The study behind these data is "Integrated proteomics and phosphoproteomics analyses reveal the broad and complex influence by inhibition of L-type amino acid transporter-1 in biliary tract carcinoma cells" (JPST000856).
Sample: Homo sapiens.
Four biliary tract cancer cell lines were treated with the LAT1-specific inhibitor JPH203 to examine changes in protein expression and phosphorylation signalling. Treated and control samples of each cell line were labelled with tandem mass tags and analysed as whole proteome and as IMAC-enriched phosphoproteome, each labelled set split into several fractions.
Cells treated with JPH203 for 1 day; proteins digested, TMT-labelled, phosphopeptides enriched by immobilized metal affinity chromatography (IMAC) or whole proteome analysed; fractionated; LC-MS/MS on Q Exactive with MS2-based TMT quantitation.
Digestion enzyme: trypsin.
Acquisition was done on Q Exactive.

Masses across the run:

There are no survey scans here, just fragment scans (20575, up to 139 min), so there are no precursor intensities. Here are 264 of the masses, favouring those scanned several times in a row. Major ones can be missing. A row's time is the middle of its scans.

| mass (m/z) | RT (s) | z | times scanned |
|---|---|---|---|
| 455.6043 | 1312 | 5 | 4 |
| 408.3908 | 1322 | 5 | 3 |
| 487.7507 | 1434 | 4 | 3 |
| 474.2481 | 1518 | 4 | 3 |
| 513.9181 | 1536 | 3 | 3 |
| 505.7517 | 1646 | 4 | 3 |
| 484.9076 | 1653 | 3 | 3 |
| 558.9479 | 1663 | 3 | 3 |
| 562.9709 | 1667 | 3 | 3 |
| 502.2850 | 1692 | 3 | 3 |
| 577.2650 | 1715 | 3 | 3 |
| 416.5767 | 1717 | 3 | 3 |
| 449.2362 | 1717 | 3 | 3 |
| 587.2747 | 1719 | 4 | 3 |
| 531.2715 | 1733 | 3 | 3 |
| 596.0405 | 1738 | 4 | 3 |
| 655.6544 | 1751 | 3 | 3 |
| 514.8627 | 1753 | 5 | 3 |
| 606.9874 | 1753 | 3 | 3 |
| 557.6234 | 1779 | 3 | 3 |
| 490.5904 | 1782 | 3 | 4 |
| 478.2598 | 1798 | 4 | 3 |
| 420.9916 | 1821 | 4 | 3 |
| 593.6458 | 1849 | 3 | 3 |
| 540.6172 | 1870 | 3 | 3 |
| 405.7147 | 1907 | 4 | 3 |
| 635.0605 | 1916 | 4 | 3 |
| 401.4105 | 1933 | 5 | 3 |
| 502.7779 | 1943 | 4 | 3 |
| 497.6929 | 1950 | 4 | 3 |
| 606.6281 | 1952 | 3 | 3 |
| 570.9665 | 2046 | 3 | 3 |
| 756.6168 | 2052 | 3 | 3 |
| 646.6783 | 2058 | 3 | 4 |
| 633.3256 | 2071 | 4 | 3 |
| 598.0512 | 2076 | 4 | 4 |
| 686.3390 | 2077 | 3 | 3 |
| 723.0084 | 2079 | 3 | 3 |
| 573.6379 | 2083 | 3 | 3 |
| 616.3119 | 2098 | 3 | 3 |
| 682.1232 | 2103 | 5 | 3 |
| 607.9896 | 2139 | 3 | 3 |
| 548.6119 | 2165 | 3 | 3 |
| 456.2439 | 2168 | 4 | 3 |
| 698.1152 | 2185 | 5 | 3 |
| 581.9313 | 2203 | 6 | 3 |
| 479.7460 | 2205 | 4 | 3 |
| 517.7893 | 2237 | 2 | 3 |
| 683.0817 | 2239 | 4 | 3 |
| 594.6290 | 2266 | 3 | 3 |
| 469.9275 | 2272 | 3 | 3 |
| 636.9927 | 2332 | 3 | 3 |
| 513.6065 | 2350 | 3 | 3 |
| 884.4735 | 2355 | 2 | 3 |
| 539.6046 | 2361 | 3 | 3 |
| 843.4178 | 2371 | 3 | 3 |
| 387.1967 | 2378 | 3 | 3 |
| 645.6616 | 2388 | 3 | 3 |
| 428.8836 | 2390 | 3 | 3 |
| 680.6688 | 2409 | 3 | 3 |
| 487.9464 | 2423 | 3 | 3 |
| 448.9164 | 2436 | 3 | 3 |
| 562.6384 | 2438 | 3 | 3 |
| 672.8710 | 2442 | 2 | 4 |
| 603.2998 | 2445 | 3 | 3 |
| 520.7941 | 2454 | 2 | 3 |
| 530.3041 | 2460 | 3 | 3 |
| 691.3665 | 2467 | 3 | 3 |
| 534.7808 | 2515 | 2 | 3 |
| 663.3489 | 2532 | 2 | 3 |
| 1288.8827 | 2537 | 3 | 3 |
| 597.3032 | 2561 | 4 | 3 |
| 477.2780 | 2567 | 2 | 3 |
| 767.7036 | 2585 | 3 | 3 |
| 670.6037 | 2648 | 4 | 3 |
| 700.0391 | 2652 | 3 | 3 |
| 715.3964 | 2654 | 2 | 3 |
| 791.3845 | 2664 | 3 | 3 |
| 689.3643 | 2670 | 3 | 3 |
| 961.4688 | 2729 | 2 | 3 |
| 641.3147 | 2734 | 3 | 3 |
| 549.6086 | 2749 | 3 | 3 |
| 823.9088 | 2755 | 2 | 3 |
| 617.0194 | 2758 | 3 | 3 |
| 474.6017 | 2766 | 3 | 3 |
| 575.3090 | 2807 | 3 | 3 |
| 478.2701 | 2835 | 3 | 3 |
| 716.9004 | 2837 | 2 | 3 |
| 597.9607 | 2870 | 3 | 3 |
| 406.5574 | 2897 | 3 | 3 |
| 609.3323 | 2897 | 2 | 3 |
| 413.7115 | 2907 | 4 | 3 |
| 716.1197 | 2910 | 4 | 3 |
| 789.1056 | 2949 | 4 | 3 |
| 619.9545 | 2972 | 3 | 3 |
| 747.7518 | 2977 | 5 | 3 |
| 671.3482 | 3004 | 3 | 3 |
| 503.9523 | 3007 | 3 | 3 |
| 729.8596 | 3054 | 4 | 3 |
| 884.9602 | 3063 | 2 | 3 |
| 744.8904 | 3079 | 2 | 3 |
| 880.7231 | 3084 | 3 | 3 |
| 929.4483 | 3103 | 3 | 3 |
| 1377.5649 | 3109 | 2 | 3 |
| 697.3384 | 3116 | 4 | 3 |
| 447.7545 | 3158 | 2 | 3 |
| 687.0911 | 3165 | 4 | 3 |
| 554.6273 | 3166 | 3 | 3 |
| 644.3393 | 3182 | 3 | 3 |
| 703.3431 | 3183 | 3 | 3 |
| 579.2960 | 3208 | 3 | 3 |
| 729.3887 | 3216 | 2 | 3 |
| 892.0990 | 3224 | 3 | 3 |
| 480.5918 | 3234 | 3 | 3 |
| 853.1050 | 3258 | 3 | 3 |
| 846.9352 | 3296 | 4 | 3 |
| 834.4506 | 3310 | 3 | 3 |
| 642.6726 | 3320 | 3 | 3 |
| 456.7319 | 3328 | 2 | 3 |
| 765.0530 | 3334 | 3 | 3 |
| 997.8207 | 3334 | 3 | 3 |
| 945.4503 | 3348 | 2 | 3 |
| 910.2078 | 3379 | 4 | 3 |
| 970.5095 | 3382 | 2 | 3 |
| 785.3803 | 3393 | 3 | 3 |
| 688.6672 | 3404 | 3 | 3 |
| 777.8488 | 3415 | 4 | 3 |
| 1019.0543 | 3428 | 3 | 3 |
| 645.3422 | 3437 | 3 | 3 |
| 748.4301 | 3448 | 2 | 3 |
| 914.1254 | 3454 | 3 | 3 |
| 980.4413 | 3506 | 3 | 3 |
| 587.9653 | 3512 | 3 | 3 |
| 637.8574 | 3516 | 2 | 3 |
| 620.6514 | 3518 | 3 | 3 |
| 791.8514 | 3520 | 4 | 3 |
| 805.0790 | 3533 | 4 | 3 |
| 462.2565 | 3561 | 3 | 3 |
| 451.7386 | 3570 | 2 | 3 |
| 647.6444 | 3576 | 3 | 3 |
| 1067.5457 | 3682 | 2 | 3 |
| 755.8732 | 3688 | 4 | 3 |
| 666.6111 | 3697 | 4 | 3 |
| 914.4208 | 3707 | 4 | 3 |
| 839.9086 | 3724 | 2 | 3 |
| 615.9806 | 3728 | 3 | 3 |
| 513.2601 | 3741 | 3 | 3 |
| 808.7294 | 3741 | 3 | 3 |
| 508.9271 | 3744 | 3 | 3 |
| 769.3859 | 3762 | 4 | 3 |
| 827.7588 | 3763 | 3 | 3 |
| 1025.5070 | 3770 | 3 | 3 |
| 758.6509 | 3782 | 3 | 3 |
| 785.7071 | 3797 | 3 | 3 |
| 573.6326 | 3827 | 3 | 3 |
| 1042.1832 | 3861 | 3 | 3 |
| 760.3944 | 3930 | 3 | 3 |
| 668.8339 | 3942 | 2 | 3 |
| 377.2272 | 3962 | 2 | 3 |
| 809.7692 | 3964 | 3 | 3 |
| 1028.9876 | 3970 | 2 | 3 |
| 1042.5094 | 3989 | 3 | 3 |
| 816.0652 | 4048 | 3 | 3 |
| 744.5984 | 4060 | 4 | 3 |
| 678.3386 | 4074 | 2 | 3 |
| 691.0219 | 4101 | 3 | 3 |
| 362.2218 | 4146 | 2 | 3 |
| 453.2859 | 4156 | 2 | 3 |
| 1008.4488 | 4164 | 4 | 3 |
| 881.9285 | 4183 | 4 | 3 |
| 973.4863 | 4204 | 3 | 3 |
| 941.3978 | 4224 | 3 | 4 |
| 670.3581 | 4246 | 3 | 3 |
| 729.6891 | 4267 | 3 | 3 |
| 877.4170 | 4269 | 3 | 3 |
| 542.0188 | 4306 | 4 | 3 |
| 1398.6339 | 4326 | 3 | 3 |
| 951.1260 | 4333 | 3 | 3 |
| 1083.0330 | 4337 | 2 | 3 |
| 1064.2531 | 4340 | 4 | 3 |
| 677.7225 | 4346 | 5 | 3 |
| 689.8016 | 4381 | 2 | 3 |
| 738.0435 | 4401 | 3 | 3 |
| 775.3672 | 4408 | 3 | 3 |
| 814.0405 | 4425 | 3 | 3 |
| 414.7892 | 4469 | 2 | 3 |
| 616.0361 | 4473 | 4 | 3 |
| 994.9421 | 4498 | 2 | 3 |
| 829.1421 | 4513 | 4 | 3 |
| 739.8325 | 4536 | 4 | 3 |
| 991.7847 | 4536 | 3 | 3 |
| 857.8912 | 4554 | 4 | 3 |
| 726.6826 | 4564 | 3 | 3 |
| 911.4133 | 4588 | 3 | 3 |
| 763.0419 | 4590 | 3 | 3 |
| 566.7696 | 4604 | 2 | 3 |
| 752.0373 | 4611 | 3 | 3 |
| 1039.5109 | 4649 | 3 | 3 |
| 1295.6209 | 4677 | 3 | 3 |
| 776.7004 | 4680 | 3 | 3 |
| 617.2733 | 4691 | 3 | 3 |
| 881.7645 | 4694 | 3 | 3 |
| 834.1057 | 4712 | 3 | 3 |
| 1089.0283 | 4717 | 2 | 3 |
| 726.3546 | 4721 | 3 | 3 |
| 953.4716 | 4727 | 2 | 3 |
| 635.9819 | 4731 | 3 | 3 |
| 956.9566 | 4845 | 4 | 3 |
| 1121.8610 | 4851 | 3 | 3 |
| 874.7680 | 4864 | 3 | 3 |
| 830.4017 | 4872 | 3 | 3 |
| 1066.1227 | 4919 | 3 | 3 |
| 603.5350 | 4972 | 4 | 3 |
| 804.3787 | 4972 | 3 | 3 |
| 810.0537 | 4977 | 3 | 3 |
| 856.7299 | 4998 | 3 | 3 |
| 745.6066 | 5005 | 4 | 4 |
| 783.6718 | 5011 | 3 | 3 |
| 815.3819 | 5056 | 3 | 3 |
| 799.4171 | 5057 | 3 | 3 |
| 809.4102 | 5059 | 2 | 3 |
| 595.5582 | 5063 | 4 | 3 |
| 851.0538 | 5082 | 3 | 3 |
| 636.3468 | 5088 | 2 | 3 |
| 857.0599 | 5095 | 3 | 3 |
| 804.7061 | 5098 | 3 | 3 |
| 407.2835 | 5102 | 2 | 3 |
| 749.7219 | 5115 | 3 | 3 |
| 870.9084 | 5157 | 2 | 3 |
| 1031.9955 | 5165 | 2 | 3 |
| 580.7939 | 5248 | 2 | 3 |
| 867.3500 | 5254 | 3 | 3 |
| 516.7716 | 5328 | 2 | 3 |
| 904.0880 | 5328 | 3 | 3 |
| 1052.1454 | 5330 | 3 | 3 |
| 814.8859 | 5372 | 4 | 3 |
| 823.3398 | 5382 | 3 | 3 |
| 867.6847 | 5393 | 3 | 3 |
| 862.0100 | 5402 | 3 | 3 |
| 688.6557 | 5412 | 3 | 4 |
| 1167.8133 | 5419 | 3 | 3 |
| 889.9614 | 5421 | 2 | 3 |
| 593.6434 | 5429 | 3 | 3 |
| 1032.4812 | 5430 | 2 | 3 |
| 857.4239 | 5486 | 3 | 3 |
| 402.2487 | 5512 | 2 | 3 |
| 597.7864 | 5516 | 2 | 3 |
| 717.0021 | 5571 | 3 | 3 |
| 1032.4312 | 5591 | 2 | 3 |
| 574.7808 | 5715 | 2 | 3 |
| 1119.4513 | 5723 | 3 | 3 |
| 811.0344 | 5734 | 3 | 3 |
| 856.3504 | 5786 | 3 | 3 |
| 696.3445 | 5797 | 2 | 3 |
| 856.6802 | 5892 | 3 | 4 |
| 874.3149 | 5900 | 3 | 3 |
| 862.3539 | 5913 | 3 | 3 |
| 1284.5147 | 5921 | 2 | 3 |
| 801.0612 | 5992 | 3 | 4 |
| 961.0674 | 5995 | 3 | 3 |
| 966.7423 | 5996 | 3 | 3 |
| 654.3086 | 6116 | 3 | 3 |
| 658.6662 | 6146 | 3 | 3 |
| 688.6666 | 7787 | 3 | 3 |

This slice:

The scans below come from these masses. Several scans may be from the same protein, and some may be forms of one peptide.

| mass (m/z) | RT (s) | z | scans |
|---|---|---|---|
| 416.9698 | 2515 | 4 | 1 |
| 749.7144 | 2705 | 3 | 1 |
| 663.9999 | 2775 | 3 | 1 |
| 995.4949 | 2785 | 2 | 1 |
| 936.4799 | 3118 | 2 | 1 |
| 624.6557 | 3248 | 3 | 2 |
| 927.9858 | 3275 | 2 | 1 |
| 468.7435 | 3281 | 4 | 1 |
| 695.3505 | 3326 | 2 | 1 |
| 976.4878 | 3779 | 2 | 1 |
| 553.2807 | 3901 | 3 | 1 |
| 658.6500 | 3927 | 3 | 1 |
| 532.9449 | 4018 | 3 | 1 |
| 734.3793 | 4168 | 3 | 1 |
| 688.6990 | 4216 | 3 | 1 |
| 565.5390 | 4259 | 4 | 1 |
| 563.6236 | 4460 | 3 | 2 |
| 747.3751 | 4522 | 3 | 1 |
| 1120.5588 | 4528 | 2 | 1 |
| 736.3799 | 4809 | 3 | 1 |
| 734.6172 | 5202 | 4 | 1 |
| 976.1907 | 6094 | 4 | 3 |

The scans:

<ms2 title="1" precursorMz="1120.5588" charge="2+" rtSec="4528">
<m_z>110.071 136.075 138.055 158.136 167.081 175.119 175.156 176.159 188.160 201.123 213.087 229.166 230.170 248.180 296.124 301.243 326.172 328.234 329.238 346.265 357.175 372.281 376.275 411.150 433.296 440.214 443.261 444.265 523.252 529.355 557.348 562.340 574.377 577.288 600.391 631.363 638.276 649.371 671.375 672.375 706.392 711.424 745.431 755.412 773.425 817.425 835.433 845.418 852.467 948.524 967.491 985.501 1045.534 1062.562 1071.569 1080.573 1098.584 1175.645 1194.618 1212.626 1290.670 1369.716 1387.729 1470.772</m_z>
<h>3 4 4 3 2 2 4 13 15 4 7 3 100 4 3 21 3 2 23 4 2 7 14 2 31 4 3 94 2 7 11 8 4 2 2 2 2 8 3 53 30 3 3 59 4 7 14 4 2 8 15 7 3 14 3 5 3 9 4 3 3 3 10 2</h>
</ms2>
Marked peaks:
| m/z | ion |
|---|---|
| 376.275 | y1 |
| 433.296 | y2 |
| 562.340 | y3 |
| 649.371 | y4 |
| 706.392 | y5 |
| 835.433 | y6 |
| 948.524 | y7 |
| 1062.562 | y8 |
| 1175.645 | y9 |
| 1290.670 | y10 |
| 1387.729 | y11 |
| 329.238 | b1 |
| 444.265 | b2 |
| 557.348 | b3 |
| 672.375 | b4 |
| 631.363 | y4-H2O |
| 817.425 | y6-H2O |
| 1045.534 | y8-NH3 |
| 1369.716 | y11-H2O |
| 1470.772 | y12-H3PO4 |
| 755.412 | b5-H3PO4 |
| 852.467 | b6-H3PO4 |
| 967.491 | b7-H3PO4 |
| 1080.573 | b8-H3PO4 |
| 1194.618 | b9-H3PO4 |
| 301.243 | a1 |
| 529.355 | a3 |
| 1071.569 | precursor-H3PO4 2+ |
| 213.087 | int PD |
| 326.172 | int PDI |
| 357.175 | int NIE |
| 440.214 | int PDIN |
| 230.170 | intact tag |
Candidates:
1. (+229.16)-VDIDT(+79.97)PDINIEGSEGK(+229.16) - confident

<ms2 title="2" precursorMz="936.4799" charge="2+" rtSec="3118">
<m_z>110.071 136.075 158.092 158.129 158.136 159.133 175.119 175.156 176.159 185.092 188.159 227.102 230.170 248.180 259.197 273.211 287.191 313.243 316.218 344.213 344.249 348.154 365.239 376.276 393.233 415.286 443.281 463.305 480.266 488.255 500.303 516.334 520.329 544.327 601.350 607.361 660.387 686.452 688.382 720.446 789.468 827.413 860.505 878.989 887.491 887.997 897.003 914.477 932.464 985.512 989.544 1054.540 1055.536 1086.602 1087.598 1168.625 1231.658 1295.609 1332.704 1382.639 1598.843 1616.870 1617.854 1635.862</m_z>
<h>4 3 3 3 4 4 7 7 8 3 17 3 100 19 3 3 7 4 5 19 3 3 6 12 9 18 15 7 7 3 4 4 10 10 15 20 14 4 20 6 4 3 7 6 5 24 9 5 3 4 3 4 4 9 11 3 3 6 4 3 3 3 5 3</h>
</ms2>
Marked peaks:
| m/z | ion |
|---|---|
| 376.276 | y1 |
| 463.305 | y2 |
| 520.329 | y3 |
| 607.361 | y4 |
| 720.446 | y5 |
| 287.191 | b1 |
| 344.213 | b2 |
| 443.281 | b3 |
| 544.327 | b4 |
| 601.350 | b5 |
| 688.382 | b6 |
| 914.477 | b8 |
| 985.512 | b9 |
| 789.468 | y6-H3PO4 |
| 860.505 | y7-H3PO4 |
| 989.544 | y8-H3PO4 |
| 1086.602 | y9-H3PO4 |
| 1054.540 | b10-H3PO4 |
| 259.197 | a1 |
| 316.218 | a2 |
| 415.286 | a3 |
| 516.334 | a4 |
| 660.387 | a6 |
| 887.491 | precursor-H3PO4 2+ |
| 230.170 | intact tag |
| 1055.536 | b10-H3PO4 isotope |
| 1087.598 | y9-H3PO4 isotope |
Candidates:
1. (+229.16)-GGVTGSPEAS(+79.97)ISGSK(+229.16) - confident

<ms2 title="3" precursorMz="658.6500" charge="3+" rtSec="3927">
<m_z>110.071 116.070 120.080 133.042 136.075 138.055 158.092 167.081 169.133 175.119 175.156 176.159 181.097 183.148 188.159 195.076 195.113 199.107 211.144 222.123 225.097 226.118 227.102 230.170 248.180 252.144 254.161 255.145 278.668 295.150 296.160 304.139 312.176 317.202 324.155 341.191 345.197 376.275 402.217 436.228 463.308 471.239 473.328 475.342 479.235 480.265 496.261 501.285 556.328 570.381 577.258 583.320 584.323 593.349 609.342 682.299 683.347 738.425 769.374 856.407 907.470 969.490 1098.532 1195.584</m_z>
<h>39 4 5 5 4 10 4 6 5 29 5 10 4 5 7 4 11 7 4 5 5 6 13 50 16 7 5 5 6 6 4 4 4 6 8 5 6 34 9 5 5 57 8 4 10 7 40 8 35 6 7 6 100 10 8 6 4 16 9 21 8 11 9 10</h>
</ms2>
Marked peaks:
| m/z | ion |
|---|---|
| 175.119 | y1 |
| 312.176 | y2 |
| 496.261 | y4 |
| 609.342 | y5 |
| 769.374 | y6 |
| 856.407 | y7 |
| 969.490 | y8 |
| 1098.532 | y9 |
| 1195.584 | y10 |
| 345.197 | b1 |
| 402.217 | b2 |
| 682.299 | b4 |
| 158.092 | y1-NH3 |
| 295.150 | y2-NH3 |
| 479.235 | y4-NH3 |
| 471.239 | b3-H3PO4 |
| 584.323 | b4-H3PO4 |
| 907.470 | b7-H3PO4 |
| 317.202 | a1 |
| 183.148 | int LP-CO |
| 195.113 | int PP |
| 199.107 | int PE-CO |
| 211.144 | int LP |
| 225.097 | int SH |
| 227.102 | int PE |
| 324.155 | int PPE |
| 110.071 | H immonium |
| 133.042 | C(cam) immonium |
| 230.170 | intact tag |
Candidates:
1. (+229.16)-DGS(+79.97)LPPELSC(+57.02)IPSHR - confident

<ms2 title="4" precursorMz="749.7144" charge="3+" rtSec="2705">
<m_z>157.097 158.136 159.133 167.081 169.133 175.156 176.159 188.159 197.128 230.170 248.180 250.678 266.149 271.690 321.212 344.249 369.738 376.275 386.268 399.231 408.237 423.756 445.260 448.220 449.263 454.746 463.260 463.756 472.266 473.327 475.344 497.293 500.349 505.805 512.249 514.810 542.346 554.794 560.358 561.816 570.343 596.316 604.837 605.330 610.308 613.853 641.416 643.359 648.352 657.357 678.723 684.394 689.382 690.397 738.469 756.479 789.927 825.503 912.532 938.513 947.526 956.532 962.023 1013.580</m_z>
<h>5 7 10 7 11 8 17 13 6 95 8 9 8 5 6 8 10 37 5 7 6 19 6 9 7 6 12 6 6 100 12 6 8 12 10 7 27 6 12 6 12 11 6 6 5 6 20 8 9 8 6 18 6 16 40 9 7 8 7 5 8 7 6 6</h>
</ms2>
Marked peaks:
| m/z | ion |
|---|---|
| 376.275 | y1 |
| 473.327 | y2 |
| 386.268 | b1 |
| 271.690 | b2 2+ |
| 448.220 | b5 2+ |
| 512.249 | b6 2+ |
| 542.346 | y3-H3PO4 |
| 641.416 | y4-H3PO4 |
| 321.212 | y4-H3PO4 2+ |
| 738.469 | y5-H3PO4 |
| 369.738 | y5-H3PO4 2+ |
| 825.503 | y6-H3PO4 |
| 912.532 | y7-H3PO4 |
| 1013.580 | y8-H3PO4 |
| 399.231 | b5-H3PO4 2+ |
| 463.260 | b6-H3PO4 2+ |
| 610.308 | b8-H2O 2+ |
| 657.357 | b10-H3PO4 2+ |
| 169.133 | int PV-CO |
| 197.128 | int PV |
| 230.170 | intact tag |
Candidates:
1. (+229.16)-RRS(+79.97)GEQITSSPVS(+79.97)PK(+229.16) - fairly confident
2. (+229.16)-RRS(+79.97)GEQITSS(+79.97)PVSPK(+229.16) - doubtful

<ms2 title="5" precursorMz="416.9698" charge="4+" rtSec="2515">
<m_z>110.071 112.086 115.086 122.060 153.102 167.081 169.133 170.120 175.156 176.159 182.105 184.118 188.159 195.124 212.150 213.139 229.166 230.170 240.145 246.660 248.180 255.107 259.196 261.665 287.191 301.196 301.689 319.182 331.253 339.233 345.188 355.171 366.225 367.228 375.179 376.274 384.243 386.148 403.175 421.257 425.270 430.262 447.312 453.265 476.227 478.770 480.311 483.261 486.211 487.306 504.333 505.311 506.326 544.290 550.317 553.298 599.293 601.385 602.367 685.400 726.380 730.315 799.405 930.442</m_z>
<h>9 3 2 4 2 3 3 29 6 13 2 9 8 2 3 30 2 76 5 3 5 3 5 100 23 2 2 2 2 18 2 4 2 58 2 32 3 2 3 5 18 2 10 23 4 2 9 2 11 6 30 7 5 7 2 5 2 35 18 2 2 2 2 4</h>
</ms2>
Marked peaks:
| m/z | ion |
|---|---|
| 376.274 | y1 |
| 602.367 | y3 |
| 301.689 | y3 2+ |
| 367.228 | b1 |
| 184.118 | b1 2+ |
| 480.311 | b2 |
| 726.380 | b4 |
| 355.171 | b6 3+ |
| 487.306 | y2-H2O |
| 685.400 | y4-H3PO4 |
| 421.257 | y5-H3PO4 2+ |
| 478.770 | y6-H3PO4 2+ |
| 544.290 | y7-H3PO4 2+ |
| 483.261 | b6-H3PO4 2+ |
| 339.233 | a1 |
| 403.175 | int MDR |
| 110.071 | H immonium |
| 112.086 | R-NH3 immonium |
| 230.170 | intact tag |
Candidates:
1. (+229.16)-HIMDRT(+79.97)PEK(+229.16) - confident

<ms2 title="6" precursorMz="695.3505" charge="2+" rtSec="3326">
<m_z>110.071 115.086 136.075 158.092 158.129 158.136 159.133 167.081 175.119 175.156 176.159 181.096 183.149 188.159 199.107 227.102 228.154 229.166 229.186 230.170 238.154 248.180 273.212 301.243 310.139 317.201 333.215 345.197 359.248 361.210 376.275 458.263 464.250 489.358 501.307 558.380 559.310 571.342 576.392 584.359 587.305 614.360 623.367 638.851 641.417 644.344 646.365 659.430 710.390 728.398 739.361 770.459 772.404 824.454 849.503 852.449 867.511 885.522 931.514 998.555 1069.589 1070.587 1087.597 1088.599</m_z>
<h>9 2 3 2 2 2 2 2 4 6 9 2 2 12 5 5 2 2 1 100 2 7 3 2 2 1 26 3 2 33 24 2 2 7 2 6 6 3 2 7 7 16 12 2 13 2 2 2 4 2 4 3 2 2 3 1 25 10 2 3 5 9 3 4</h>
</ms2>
Marked peaks:
| m/z | ion |
|---|---|
| 376.275 | y1 |
| 489.358 | y2 |
| 361.210 | b1 |
| 458.263 | b2 |
| 587.305 | b3 |
| 359.248 | y1-NH3 |
| 558.380 | y3-H3PO4 |
| 931.514 | y6-H3PO4 |
| 333.215 | a1 |
| 559.310 | a3 |
| 646.365 | precursor-H3PO4 2+ |
| 230.170 | intact tag |
Candidates:
1. (+229.16)-MPEM(+15.99)S(+79.97)IK(+229.16) - confident

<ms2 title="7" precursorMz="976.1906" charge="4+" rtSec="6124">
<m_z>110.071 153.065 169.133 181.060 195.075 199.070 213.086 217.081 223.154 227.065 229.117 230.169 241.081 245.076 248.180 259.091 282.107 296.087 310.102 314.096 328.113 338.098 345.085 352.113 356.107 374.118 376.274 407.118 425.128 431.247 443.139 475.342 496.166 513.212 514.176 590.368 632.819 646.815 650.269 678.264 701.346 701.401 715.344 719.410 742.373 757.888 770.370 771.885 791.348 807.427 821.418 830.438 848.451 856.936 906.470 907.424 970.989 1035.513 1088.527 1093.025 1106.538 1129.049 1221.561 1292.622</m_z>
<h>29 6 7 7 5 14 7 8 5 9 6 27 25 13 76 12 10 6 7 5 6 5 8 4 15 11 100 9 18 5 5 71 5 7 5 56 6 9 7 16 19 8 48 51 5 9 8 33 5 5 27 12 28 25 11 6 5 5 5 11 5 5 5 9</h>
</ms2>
Marked peaks: no assignments
Candidates: unassigned

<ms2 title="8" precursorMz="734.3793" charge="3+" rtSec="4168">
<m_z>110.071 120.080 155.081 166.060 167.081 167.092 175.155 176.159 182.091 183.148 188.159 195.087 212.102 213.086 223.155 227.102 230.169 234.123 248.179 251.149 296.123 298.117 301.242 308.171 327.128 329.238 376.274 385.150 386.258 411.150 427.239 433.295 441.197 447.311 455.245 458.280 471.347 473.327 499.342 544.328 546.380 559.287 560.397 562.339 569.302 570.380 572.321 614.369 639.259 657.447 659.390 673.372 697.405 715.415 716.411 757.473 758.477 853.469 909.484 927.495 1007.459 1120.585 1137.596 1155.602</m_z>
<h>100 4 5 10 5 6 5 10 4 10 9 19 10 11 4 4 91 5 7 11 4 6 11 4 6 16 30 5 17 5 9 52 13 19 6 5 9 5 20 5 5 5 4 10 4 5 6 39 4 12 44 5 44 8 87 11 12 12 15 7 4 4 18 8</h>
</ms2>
Marked peaks:
| m/z | ion |
|---|---|
| 376.274 | y1 |
| 433.295 | y2 |
| 562.339 | y3 |
| 659.390 | y4 |
| 716.411 | y5 |
| 853.469 | y6 |
| 427.239 | y6 2+ |
| 329.238 | b1 |
| 386.258 | b2 |
| 499.342 | b3 |
| 614.369 | b4 |
| 1007.459 | b7 |
| 544.328 | y3-H2O |
| 697.405 | b5-H3PO4 |
| 909.484 | b7-H3PO4 |
| 1137.596 | b9-H3PO4 |
| 301.242 | a1 |
| 471.347 | a3 |
| 155.081 | int GP |
| 167.092 | int HG-CO |
| 195.087 | int HG |
| 213.086 | int PD |
| 223.155 | int IH-CO |
| 227.102 | int PE |
| 251.149 | int IH |
| 308.171 | int IHG |
| 441.197 | int PDID |
| 110.071 | H immonium |
| 230.169 | intact tag |
Candidates:
1. (+229.16)-VGIDT(+79.97)PDIDIHGPEGK(+229.16) - confident

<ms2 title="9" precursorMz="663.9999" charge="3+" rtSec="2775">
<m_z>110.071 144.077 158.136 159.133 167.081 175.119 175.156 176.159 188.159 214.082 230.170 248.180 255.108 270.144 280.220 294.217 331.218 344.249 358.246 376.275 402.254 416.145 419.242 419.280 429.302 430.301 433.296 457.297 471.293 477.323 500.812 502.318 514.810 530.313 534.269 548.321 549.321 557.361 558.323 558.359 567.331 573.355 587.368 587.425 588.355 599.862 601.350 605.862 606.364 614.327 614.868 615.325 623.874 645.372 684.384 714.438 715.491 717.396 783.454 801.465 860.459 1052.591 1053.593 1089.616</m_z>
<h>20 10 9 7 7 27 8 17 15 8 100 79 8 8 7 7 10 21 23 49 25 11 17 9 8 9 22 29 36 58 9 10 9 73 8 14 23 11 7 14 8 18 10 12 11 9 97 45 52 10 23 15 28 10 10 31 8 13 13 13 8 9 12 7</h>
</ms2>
Marked peaks:
| m/z | ion |
|---|---|
| 376.275 | y1 |
| 477.323 | y2 |
| 606.364 | y3 |
| 331.218 | b1 |
| 402.254 | b2 |
| 530.313 | b3 |
| 601.350 | b4 |
| 714.438 | b5 |
| 801.465 | b6 |
| 588.355 | y3-H2O |
| 717.396 | y4-NH3 |
| 860.459 | y6-H2O |
| 783.454 | b6-H2O |
| 502.318 | a3 |
| 573.355 | a4 |
| 230.170 | intact tag |
Candidates:
1. (+229.16)-TAQALSSGS(+79.97)GSQETK(+229.16) - tentative
2. (+229.16)-TAQALSSGSGS(+79.97)QETK(+229.16) - doubtful
3. (+229.16)-TAQALSS(+79.97)GSGSQETK(+229.16) - doubtful

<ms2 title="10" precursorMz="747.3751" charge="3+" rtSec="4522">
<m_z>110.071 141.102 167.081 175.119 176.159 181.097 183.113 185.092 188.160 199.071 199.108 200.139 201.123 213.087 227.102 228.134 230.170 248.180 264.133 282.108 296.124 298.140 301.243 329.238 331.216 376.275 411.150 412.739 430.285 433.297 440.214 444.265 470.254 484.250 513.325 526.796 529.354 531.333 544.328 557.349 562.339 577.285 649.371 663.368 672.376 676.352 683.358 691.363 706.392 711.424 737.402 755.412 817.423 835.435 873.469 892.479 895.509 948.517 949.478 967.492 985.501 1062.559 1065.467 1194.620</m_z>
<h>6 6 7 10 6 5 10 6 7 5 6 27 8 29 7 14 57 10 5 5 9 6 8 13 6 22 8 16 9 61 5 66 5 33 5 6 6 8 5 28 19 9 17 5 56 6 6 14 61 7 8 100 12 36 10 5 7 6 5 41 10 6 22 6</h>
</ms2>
The same neutral mass as scan 1, at another charge and at about the same time. The peaks in common include that scan's y1, y2, y3, y4, y5, y6, y7 and y8.
Marked peaks:
| m/z | ion |
|---|---|
| 376.275 | y1 |
| 433.297 | y2 |
| 562.339 | y3 |
| 649.371 | y4 |
| 706.392 | y5 |
| 835.435 | y6 |
| 948.517 | y7 |
| 1062.559 | y8 |
| 329.238 | b1 |
| 444.265 | b2 |
| 557.349 | b3 |
| 672.376 | b4 |
| 1065.467 | b7 |
| 544.328 | y3-H2O |
| 817.423 | y6-H2O |
| 755.412 | b5-H3PO4 |
| 967.492 | b7-H3PO4 |
| 1194.620 | b9-H3PO4 |
| 301.243 | a1 |
| 529.354 | a3 |
| 185.092 | int PD-CO |
| 200.139 | int IN-CO |
| 213.087 | int PD |
| 228.134 | int IN |
| 440.214 | int PDIN |
| 230.170 | intact tag |
Candidates:
1. (+229.16)-VDIDT(+79.97)PDINIEGSEGK(+229.16) - confident

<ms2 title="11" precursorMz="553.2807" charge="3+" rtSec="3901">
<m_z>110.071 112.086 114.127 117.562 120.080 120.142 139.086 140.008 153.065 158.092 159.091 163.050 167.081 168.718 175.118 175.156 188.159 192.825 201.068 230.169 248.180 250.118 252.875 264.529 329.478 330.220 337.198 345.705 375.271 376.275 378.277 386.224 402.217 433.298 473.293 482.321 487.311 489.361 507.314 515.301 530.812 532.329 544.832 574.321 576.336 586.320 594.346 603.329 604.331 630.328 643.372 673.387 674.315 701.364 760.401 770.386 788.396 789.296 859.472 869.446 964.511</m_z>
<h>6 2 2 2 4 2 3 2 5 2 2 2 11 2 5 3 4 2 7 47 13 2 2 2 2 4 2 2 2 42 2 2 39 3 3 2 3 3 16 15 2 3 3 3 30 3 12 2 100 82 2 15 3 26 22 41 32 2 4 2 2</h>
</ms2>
Marked peaks:
| m/z | ion |
|---|---|
| 376.275 | y1 |
| 507.314 | y2 |
| 674.315 | y3 |
| 402.217 | b2 |
| 515.301 | b3 |
| 630.328 | b4 |
| 701.364 | b5 |
| 788.396 | b6 |
| 576.336 | y3-H3PO4 |
| 673.387 | y4-H3PO4 |
| 337.198 | y4-H3PO4 2+ |
| 770.386 | b6-H2O |
| 869.446 | b7-H2O |
| 487.311 | a3 |
| 760.401 | a6 |
| 230.169 | intact tag |
Candidates:
1. (+229.16)-GDLDASVPS(+79.97)MK(+229.16) - confident

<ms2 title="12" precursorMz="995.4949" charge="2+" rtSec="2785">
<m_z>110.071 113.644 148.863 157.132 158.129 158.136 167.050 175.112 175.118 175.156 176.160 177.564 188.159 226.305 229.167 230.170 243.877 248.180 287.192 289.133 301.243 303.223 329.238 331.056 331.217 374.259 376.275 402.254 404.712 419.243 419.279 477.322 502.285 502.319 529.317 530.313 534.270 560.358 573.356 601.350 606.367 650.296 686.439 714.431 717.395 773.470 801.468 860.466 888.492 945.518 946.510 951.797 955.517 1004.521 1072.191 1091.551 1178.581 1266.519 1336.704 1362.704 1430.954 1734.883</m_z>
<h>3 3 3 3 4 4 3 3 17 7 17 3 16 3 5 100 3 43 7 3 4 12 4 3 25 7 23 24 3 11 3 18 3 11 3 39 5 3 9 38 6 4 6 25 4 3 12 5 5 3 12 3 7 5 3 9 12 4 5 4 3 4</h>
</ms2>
Marked peaks:
| m/z | ion |
|---|---|
| 376.275 | y1 |
| 477.322 | y2 |
| 606.367 | y3 |
| 331.217 | b1 |
| 402.254 | b2 |
| 530.313 | b3 |
| 601.350 | b4 |
| 714.431 | b5 |
| 801.468 | b6 |
| 888.492 | b7 |
| 945.518 | b8 |
| 717.395 | y4-NH3 |
| 860.466 | y6-H3PO4 |
| 1004.521 | y8-H3PO4 |
| 1091.551 | y9-H3PO4 |
| 1178.581 | y10-H3PO4 |
| 1362.704 | y12-H3PO4 |
| 303.223 | a1 |
| 374.259 | a2 |
| 502.319 | a3 |
| 573.356 | a4 |
| 686.439 | a5 |
| 773.470 | a6 |
| 946.510 | precursor-H3PO4 2+ |
| 230.170 | intact tag |
Candidates:
1. (+229.16)-TAQALSSGSGS(+79.97)QETK(+229.16) - leaning
2. (+229.16)-TAQALSSGS(+79.97)GSQETK(+229.16) - doubtful

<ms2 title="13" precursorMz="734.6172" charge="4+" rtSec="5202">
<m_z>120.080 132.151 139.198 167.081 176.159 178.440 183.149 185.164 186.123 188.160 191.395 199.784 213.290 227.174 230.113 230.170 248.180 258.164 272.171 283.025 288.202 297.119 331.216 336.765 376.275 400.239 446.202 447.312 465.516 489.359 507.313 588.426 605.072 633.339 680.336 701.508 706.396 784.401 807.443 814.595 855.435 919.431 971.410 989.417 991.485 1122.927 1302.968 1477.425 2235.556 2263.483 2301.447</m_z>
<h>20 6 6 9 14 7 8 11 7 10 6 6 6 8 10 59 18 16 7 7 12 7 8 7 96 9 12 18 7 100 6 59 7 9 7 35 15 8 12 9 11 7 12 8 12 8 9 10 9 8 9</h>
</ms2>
Marked peaks:
| m/z | ion |
|---|---|
| 376.275 | y1 |
| 489.359 | y2 |
| 588.426 | y3 |
| 701.508 | y4 |
| 814.595 | y5 |
| 784.401 | y17 3+ |
| 331.216 | b1 |
| 400.239 | b2-H3PO4 |
| 989.417 | b7-H3PO4 |
| 227.174 | int LL |
| 230.170 | intact tag |
Candidates:
1. (+229.16)-TS(+79.97)SEEEDS(+79.97)RREEPSLLLVLK(+229.16) - tentative
2. (+229.16)-TS(+79.97)SEEEDSRREEPS(+79.97)LLLVLK(+229.16) - doubtful
3. (+229.16)-TS(+79.97)S(+79.97)EEEDSRREEPSLLLVLK(+229.16) - doubtful
4. (+229.16)-TSS(+79.97)EEEDS(+79.97)RREEPSLLLVLK(+229.16) - doubtful

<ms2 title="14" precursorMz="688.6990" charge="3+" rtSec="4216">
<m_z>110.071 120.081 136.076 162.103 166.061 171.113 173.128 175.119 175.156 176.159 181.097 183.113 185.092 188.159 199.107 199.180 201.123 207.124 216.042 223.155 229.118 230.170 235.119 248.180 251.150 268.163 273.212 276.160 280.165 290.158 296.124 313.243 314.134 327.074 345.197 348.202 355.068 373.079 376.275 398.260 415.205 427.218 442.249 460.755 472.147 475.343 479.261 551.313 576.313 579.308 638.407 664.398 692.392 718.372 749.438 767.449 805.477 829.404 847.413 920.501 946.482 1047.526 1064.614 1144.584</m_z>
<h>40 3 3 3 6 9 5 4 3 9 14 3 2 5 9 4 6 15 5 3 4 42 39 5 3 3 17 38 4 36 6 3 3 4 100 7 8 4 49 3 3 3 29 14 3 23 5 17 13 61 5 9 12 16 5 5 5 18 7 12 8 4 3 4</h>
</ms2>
Marked peaks:
| m/z | ion |
|---|---|
| 376.275 | y1 |
| 475.343 | y2 |
| 718.372 | y3 |
| 847.413 | y4 |
| 946.482 | y5 |
| 1047.526 | y6 |
| 1144.584 | y7 |
| 345.197 | b1 |
| 442.249 | b2 |
| 579.308 | b3 |
| 290.158 | b3 2+ |
| 692.392 | b4 |
| 805.477 | b5 |
| 920.501 | b6 |
| 460.755 | b6 2+ |
| 829.404 | y4-H2O |
| 415.205 | y4-H2O 2+ |
| 551.313 | a3 |
| 664.398 | a4 |
| 171.113 | int PT-CO |
| 173.128 | int TV-CO |
| 181.097 | int PT-H2O |
| 183.113 | int TV-H2O |
| 199.107 | int PT |
| 201.123 | int TV |
| 207.124 | int PH-CO |
| 223.155 | int HL-CO |
| 229.118 | int LD |
| 235.119 | int PH |
| 251.150 | int HL |
| 296.124 | int DPT-H2O |
| 314.134 | int DPT |
| 348.202 | int PHL |
| 355.068 | int EY(+79.97)-H2O |
| 373.079 | int EY(+79.97) |
| 427.218 | int LDPT |
| 472.147 | int VEY(+79.97) |
| 479.261 | int HLLD |
| 576.313 | int PHLLD |
| 110.071 | H immonium |
| 136.076 | Y immonium |
| 216.042 | Y(ph) immonium |
| 230.170 | intact tag |
Candidates:
1. (+229.16)-DPHLLDPTVEY(+79.97)VK(+229.16) - confident

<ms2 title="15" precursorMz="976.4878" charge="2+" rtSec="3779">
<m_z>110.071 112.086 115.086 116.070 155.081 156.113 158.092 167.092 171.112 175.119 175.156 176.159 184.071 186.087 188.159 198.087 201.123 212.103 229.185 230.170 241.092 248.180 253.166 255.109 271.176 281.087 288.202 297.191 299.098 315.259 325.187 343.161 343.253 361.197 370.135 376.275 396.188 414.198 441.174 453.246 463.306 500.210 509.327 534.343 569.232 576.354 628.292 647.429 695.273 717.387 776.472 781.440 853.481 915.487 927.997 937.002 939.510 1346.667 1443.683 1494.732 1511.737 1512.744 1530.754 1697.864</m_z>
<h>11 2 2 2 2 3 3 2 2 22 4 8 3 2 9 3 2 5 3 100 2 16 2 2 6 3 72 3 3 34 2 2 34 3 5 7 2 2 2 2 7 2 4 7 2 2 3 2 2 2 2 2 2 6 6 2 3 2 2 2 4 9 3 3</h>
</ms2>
Marked peaks:
| m/z | ion |
|---|---|
| 175.119 | y1 |
| 288.202 | y2 |
| 717.387 | y7 |
| 915.487 | y9 |
| 343.253 | b1 |
| 158.092 | y1-NH3 |
| 271.176 | y2-NH3 |
| 1511.737 | y17-H3PO4 |
| 509.327 | b3-H3PO4 |
| 781.440 | b7-H3PO4 |
| 939.510 | b9-H3PO4 |
| 315.259 | a1 |
| 171.112 | int AV |
| 343.161 | int SPTG |
| 414.198 | int PTGSA |
| 112.086 | R-NH3 immonium |
| 230.170 | intact tag |
Candidates:
1. (+229.16)-LPS(+79.97)GSGAASPTGSAVDIR - tentative
2. (+229.16)-LPSGS(+79.97)GAASPTGSAVDIR - doubtful
3. (+229.16)-LPSGSGAAS(+79.97)PTGSAVDIR - doubtful

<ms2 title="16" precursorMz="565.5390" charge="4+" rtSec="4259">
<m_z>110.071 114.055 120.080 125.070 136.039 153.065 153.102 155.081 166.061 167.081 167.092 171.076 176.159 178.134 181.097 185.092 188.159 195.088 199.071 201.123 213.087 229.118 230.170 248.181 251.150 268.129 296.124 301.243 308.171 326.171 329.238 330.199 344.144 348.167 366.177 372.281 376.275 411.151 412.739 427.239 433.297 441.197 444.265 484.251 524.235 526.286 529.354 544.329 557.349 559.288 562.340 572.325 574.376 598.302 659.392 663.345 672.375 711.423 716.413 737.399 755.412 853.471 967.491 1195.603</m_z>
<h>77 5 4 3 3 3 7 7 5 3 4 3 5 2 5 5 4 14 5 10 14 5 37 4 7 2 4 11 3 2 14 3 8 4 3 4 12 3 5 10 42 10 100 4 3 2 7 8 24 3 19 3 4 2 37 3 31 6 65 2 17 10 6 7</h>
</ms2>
Marked peaks:
| m/z | ion |
|---|---|
| 376.275 | y1 |
| 433.297 | y2 |
| 562.340 | y3 |
| 659.392 | y4 |
| 330.199 | y4 2+ |
| 716.413 | y5 |
| 853.471 | y6 |
| 427.239 | y6 2+ |
| 329.238 | b1 |
| 444.265 | b2 |
| 557.349 | b3 |
| 672.375 | b4 |
| 544.329 | y3-H2O |
| 755.412 | b5-H3PO4 |
| 967.491 | b7-H3PO4 |
| 1195.603 | b9-H3PO4 |
| 301.243 | a1 |
| 529.354 | a3 |
| 155.081 | int GP |
| 167.092 | int HG-CO |
| 185.092 | int PD-CO |
| 195.088 | int HG |
| 201.123 | int DI-CO |
| 213.087 | int PD |
| 229.118 | int DI |
| 251.150 | int IH |
| 308.171 | int IHG |
| 326.171 | int PDI |
| 344.144 | int DID |
| 366.177 | int DIH |
| 441.197 | int PDID |
| 110.071 | H immonium |
| 230.170 | intact tag |
Candidates:
1. (+229.16)-VDIDT(+79.97)PDIDIHGPEGK(+229.16) - confident

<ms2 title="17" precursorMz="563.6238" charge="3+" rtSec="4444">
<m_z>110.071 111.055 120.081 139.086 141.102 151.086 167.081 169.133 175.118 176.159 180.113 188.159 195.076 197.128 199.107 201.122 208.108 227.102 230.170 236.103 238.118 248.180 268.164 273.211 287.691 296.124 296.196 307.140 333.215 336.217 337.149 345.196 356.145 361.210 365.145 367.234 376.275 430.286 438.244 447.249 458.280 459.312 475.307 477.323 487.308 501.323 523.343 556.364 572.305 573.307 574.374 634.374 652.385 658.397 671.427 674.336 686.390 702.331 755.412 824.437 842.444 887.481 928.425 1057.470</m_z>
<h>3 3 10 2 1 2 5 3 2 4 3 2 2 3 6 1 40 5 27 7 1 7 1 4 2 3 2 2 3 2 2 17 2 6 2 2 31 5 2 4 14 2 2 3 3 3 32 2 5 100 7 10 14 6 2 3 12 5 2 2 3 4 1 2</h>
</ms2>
Marked peaks:
| m/z | ion |
|---|---|
| 376.275 | y1 |
| 523.343 | y2 |
| 652.385 | y3 |
| 345.196 | b1 |
| 458.280 | b2 |
| 573.307 | b3 |
| 686.390 | b4 |
| 634.374 | y3-H2O |
| 755.412 | b5-H2O |
| 842.444 | b6-H3PO4 |
| 430.286 | a2 |
| 658.397 | a4 |
| 199.107 | int PE-CO |
| 201.122 | int IS |
| 227.102 | int PE |
| 120.081 | F immonium |
| 230.170 | intact tag |
Candidates:
1. (+229.16)-DIDISS(+79.97)PEFK(+229.16) - leaning
2. (+229.16)-DIDIS(+79.97)SPEFK(+229.16) - doubtful

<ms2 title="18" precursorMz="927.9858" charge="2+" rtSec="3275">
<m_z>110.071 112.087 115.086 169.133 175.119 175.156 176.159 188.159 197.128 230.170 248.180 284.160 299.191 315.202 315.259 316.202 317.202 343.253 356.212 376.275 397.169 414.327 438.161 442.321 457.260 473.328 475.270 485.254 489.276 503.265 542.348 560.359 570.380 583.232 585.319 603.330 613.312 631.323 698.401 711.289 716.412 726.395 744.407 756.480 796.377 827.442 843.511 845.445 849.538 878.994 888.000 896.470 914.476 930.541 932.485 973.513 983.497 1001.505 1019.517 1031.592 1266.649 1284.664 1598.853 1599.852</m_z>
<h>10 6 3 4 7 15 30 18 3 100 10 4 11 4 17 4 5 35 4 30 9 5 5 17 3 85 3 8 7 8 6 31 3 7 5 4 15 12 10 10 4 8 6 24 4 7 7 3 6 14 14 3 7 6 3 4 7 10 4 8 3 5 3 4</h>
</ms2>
Marked peaks:
| m/z | ion |
|---|---|
| 376.275 | y1 |
| 473.328 | y2 |
| 560.359 | y3 |
| 756.480 | y5 |
| 843.511 | y6 |
| 930.541 | y7 |
| 1031.592 | y8 |
| 397.169 | b1 |
| 583.232 | b3 |
| 711.289 | b4 |
| 542.348 | y3-H2O |
| 457.260 | y7-NH3 2+ |
| 356.212 | b2-H3PO4 |
| 485.254 | b3-H3PO4 |
| 613.312 | b4-H3PO4 |
| 726.395 | b5-H3PO4 |
| 827.442 | b6-H3PO4 |
| 914.476 | b7-H3PO4 |
| 1001.505 | b8-H3PO4 |
| 1284.664 | b11-H3PO4 |
| 878.994 | precursor-H3PO4 2+ |
| 169.133 | int PV-CO |
| 197.128 | int PV |
| 284.160 | int SPV |
| 230.170 | intact tag |
Candidates:
1. (+229.16)-S(+79.97)GEQITSSPVSPK(+229.16) - confident

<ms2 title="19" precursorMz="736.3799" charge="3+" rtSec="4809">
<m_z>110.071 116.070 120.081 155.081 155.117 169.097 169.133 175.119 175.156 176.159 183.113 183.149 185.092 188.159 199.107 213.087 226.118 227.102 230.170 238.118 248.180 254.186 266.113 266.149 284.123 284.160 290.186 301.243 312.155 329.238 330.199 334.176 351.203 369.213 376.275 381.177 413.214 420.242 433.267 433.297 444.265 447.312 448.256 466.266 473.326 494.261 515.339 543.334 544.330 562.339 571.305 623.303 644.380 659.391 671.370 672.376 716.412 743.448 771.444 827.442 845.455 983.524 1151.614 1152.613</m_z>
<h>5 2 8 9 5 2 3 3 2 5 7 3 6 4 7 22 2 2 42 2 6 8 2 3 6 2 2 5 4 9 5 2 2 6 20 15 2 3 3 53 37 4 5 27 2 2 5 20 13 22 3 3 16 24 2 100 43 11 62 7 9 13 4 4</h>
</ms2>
Marked peaks:
| m/z | ion |
|---|---|
| 376.275 | y1 |
| 433.297 | y2 |
| 562.339 | y3 |
| 659.391 | y4 |
| 330.199 | y4 2+ |
| 716.412 | y5 |
| 845.455 | y6 |
| 329.238 | b1 |
| 444.265 | b2 |
| 543.334 | b3 |
| 672.376 | b4 |
| 771.444 | b5 |
| 983.524 | b7 |
| 544.330 | y3-H2O |
| 827.442 | y6-H2O |
| 1151.614 | b9-H3PO4 |
| 301.243 | a1 |
| 515.339 | a3 |
| 644.380 | a4 |
| 743.448 | a5 |
| 155.081 | int GP |
| 185.092 | int PD-CO |
| 199.107 | int PE-CO |
| 213.087 | int PD |
| 227.102 | int PE |
| 266.113 | int EGP-H2O |
| 284.123 | int EGP |
| 312.155 | int VPD |
| 230.170 | intact tag |
| 1152.613 | b9-H3PO4 isotope |
Candidates:
1. (+229.16)-VDVEVPDVS(+79.97)LEGPEGK(+229.16) - confident

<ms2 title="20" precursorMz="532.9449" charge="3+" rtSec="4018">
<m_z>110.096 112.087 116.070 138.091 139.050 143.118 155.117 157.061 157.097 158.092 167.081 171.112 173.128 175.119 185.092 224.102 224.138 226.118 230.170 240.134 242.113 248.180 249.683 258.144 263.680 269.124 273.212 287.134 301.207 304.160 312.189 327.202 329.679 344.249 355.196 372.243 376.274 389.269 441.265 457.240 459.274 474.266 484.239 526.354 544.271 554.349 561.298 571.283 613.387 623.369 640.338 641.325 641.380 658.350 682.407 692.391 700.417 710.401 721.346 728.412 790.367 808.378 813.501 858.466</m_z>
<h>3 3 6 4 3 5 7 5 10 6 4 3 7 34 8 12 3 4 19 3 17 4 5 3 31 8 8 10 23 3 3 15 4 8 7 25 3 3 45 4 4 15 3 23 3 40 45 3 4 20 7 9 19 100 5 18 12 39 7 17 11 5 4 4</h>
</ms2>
Marked peaks:
| m/z | ion |
|---|---|
| 175.119 | y1 |
| 304.160 | y2 |
| 474.266 | y4 |
| 561.298 | y5 |
| 658.350 | y6 |
| 329.679 | y6 2+ |
| 858.466 | y8 |
| 301.207 | b1 |
| 372.243 | b2 |
| 158.092 | y1-NH3 |
| 287.134 | y2-NH3 |
| 457.240 | y4-NH3 |
| 544.271 | y5-NH3 |
| 640.338 | y6-H2O |
| 641.325 | y6-NH3 |
| 441.265 | b3-H3PO4 |
| 554.349 | b4-H3PO4 |
| 641.380 | b5-H3PO4 |
| 721.346 | b5-H2O |
| 728.412 | b6-H3PO4 |
| 808.378 | b6-H2O |
| 273.212 | a1 |
| 344.249 | a2 |
| 143.118 | int GI-CO |
| 157.097 | int PS-CO |
| 167.081 | int PS-H2O |
| 171.112 | int GI |
| 185.092 | int PS |
| 224.102 | int PSG-H2O |
| 240.134 | int SGI-H2O |
| 242.113 | int PSG |
| 258.144 | int SGI |
| 355.196 | int IPSG |
| 484.239 | int PSGIE |
| 112.087 | R-NH3 immonium |
| 230.170 | intact tag |
Candidates:
1. (+229.16)-AAS(+79.97)LSSIPSGIER - confident

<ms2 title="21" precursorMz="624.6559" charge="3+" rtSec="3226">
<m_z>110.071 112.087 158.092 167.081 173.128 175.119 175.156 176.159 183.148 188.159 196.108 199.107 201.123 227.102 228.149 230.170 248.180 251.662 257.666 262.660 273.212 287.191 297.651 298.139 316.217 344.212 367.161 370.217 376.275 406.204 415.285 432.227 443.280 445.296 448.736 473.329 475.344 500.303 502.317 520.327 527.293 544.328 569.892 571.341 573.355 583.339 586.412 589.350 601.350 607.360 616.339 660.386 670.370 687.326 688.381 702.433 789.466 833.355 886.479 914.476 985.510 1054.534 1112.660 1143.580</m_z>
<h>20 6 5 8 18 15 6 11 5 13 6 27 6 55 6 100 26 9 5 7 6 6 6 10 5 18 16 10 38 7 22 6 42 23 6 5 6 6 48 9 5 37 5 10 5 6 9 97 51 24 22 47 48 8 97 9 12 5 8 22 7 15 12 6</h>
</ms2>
Same neutral mass as scan 2, at another charge, but 2 min later. A modification may sit on another residue here, which would move the fragments between the two sites. The peaks in common include that scan's b2, b3, b4, b5, b6, b8, b9 and y1.
Marked peaks:
| m/z | ion |
|---|---|
| 376.275 | y1 |
| 687.326 | y4 |
| 287.191 | b1 |
| 344.212 | b2 |
| 443.280 | b3 |
| 544.328 | b4 |
| 601.350 | b5 |
| 688.381 | b6 |
| 914.476 | b8 |
| 985.510 | b9 |
| 445.296 | y2-H3PO4 |
| 502.317 | y3-H3PO4 |
| 251.662 | y3-H3PO4 2+ |
| 589.350 | y4-H3PO4 |
| 702.433 | y5-H3PO4 |
| 789.466 | y6-H3PO4 |
| 583.339 | b5-H2O |
| 670.370 | b6-H2O |
| 1054.534 | b10-H2O |
| 316.217 | a2 |
| 415.285 | a3 |
| 573.355 | a5 |
| 660.386 | a6 |
| 886.479 | a8 |
| 173.128 | int VT-CO |
| 199.107 | int PE-CO |
| 201.123 | int VT |
| 227.102 | int PE |
| 298.139 | int PEA |
| 230.170 | intact tag |
Candidates:
1. (+229.16)-GGVTGSPEASISGS(+79.97)K(+229.16) - fairly confident

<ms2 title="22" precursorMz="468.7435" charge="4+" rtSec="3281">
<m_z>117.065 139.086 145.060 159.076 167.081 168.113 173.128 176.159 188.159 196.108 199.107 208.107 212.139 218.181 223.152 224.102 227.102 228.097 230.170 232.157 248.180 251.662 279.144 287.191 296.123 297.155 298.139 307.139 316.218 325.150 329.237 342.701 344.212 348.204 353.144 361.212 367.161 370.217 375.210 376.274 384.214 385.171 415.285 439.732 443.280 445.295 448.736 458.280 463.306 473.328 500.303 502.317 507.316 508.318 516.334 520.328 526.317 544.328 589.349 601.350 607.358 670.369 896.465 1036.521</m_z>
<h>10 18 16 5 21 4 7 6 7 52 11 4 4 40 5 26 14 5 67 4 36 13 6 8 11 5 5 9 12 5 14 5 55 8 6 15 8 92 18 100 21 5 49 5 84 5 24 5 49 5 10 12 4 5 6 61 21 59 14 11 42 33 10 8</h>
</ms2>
The same neutral mass as scan 2, at another charge, but 3 min later. A modification may sit on another residue here, which would move the fragments between the two sites. Recurring here: that scan's b2, b3, b4, b5, y1, y2, y3 and y4.
Marked peaks:
| m/z | ion |
|---|---|
| 376.274 | y1 |
| 463.306 | y2 |
| 232.157 | y2 2+ |
| 520.328 | y3 |
| 607.358 | y4 |
| 287.191 | b1 |
| 344.212 | b2 |
| 443.280 | b3 |
| 544.328 | b4 |
| 601.350 | b5 |
| 445.295 | y2-H2O |
| 223.152 | y2-H2O 2+ |
| 502.317 | y3-H2O |
| 251.662 | y3-H2O 2+ |
| 589.349 | y4-H2O |
| 526.317 | b4-H2O |
| 670.369 | b6-H3PO4 |
| 896.465 | b8-H3PO4 |
| 316.218 | a2 |
| 415.285 | a3 |
| 516.334 | a4 |
| 117.065 | int SG-CO |
| 145.060 | int SG |
| 159.076 | int TG |
| 199.107 | int PE-CO |
| 227.102 | int PE |
| 298.139 | int PEA |
| 385.171 | int PEAS |
| 230.170 | intact tag |
Candidates:
1. (+229.16)-GGVTGS(+79.97)PEASISGSK(+229.16) - confident

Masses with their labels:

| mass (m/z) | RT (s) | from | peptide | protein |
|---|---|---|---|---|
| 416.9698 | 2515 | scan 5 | (+229.16)-HIMDRT(+79.97)PEK(+229.16) | BCAR3 |
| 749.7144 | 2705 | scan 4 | (+229.16)-RRS(+79.97)GEQITSSPVS(+79.97)PK(+229.16) (site uncertain) | PPIP5K2 |
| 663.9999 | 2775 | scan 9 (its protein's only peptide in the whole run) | (+229.16)-TAQALSSGS(+79.97)GSQETK(+229.16) (site uncertain) | OXSR1 (rests on one peptide) |
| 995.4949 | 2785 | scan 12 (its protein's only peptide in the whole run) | (+229.16)-TAQALSSGSGS(+79.97)QETK(+229.16) (site uncertain) | OXSR1 (rests on one peptide) |
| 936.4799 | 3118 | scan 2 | (+229.16)-GGVTGSPEAS(+79.97)ISGSK(+229.16) | AHNAK |
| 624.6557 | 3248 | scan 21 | (+229.16)-GGVTGSPEASISGS(+79.97)K(+229.16) | AHNAK |
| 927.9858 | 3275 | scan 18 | (+229.16)-S(+79.97)GEQITSSPVSPK(+229.16) | PPIP5K2 |
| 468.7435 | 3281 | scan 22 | (+229.16)-GGVTGS(+79.97)PEASISGSK(+229.16) | AHNAK |
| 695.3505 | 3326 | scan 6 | (+229.16)-MPEM(+15.99)S(+79.97)IK(+229.16) | AHNAK |
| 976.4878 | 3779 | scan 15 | (+229.16)-LPS(+79.97)GSGAASPTGSAVDIR (site uncertain) | AHNAK |
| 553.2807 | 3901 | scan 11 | (+229.16)-GDLDASVPS(+79.97)MK(+229.16) | AHNAK |
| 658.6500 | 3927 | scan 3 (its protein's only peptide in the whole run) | (+229.16)-DGS(+79.97)LPPELSC(+57.02)IPSHR | FKBP15 (rests on one peptide) |
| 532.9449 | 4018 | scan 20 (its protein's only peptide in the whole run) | (+229.16)-AAS(+79.97)LSSIPSGIER | DST (rests on one peptide) |
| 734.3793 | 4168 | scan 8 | (+229.16)-VGIDT(+79.97)PDIDIHGPEGK(+229.16) | AHNAK |
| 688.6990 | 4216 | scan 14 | (+229.16)-DPHLLDPTVEY(+79.97)VK(+229.16) | BCAR3 |
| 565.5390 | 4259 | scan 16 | (+229.16)-VDIDT(+79.97)PDIDIHGPEGK(+229.16) | AHNAK |
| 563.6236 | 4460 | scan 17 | (+229.16)-DIDISS(+79.97)PEFK(+229.16) (site uncertain) | AHNAK |
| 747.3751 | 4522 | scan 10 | (+229.16)-VDIDT(+79.97)PDINIEGSEGK(+229.16) | AHNAK |
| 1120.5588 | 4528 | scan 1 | (+229.16)-VDIDT(+79.97)PDINIEGSEGK(+229.16) | AHNAK |
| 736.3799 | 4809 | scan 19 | (+229.16)-VDVEVPDVS(+79.97)LEGPEGK(+229.16) | AHNAK |
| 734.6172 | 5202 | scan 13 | (+229.16)-TS(+79.97)SEEEDS(+79.97)RREEPSLLLVLK(+229.16) (only a guess) | PPIP5K2, if the peptide is right |
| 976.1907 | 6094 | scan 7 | unassigned | - |

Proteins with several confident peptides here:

- Scans 1, 2, 6, 8, 10, 11, 15, 16, 17, 19, 21 and 22: 9 peptides of Neuroblast differentiation-associated protein AHNAK (AHNAK, Q09666). These scans cover residues 172-181, 208-225, 1290-1305, 1441-1447, 3712-3727, 4096-4111, 4560-4575, 5313-5323 and 5726-5740 of its 5890 residues.
- Scans 4 and 18: 2 peptides of Inositol hexakisphosphate and diphosphoinositol-pentakisphosphate kinase 2 (PPIP5K2, O43314). These scans cover residues 1004-1018 of its 1243 residues. Scan 13 may belong here too.
- Scans 5 and 14: 2 peptides of Breast cancer anti-estrogen resistance protein 3 (BCAR3, O75815). These scans cover residues 107-119 and 125-133 of its 825 residues.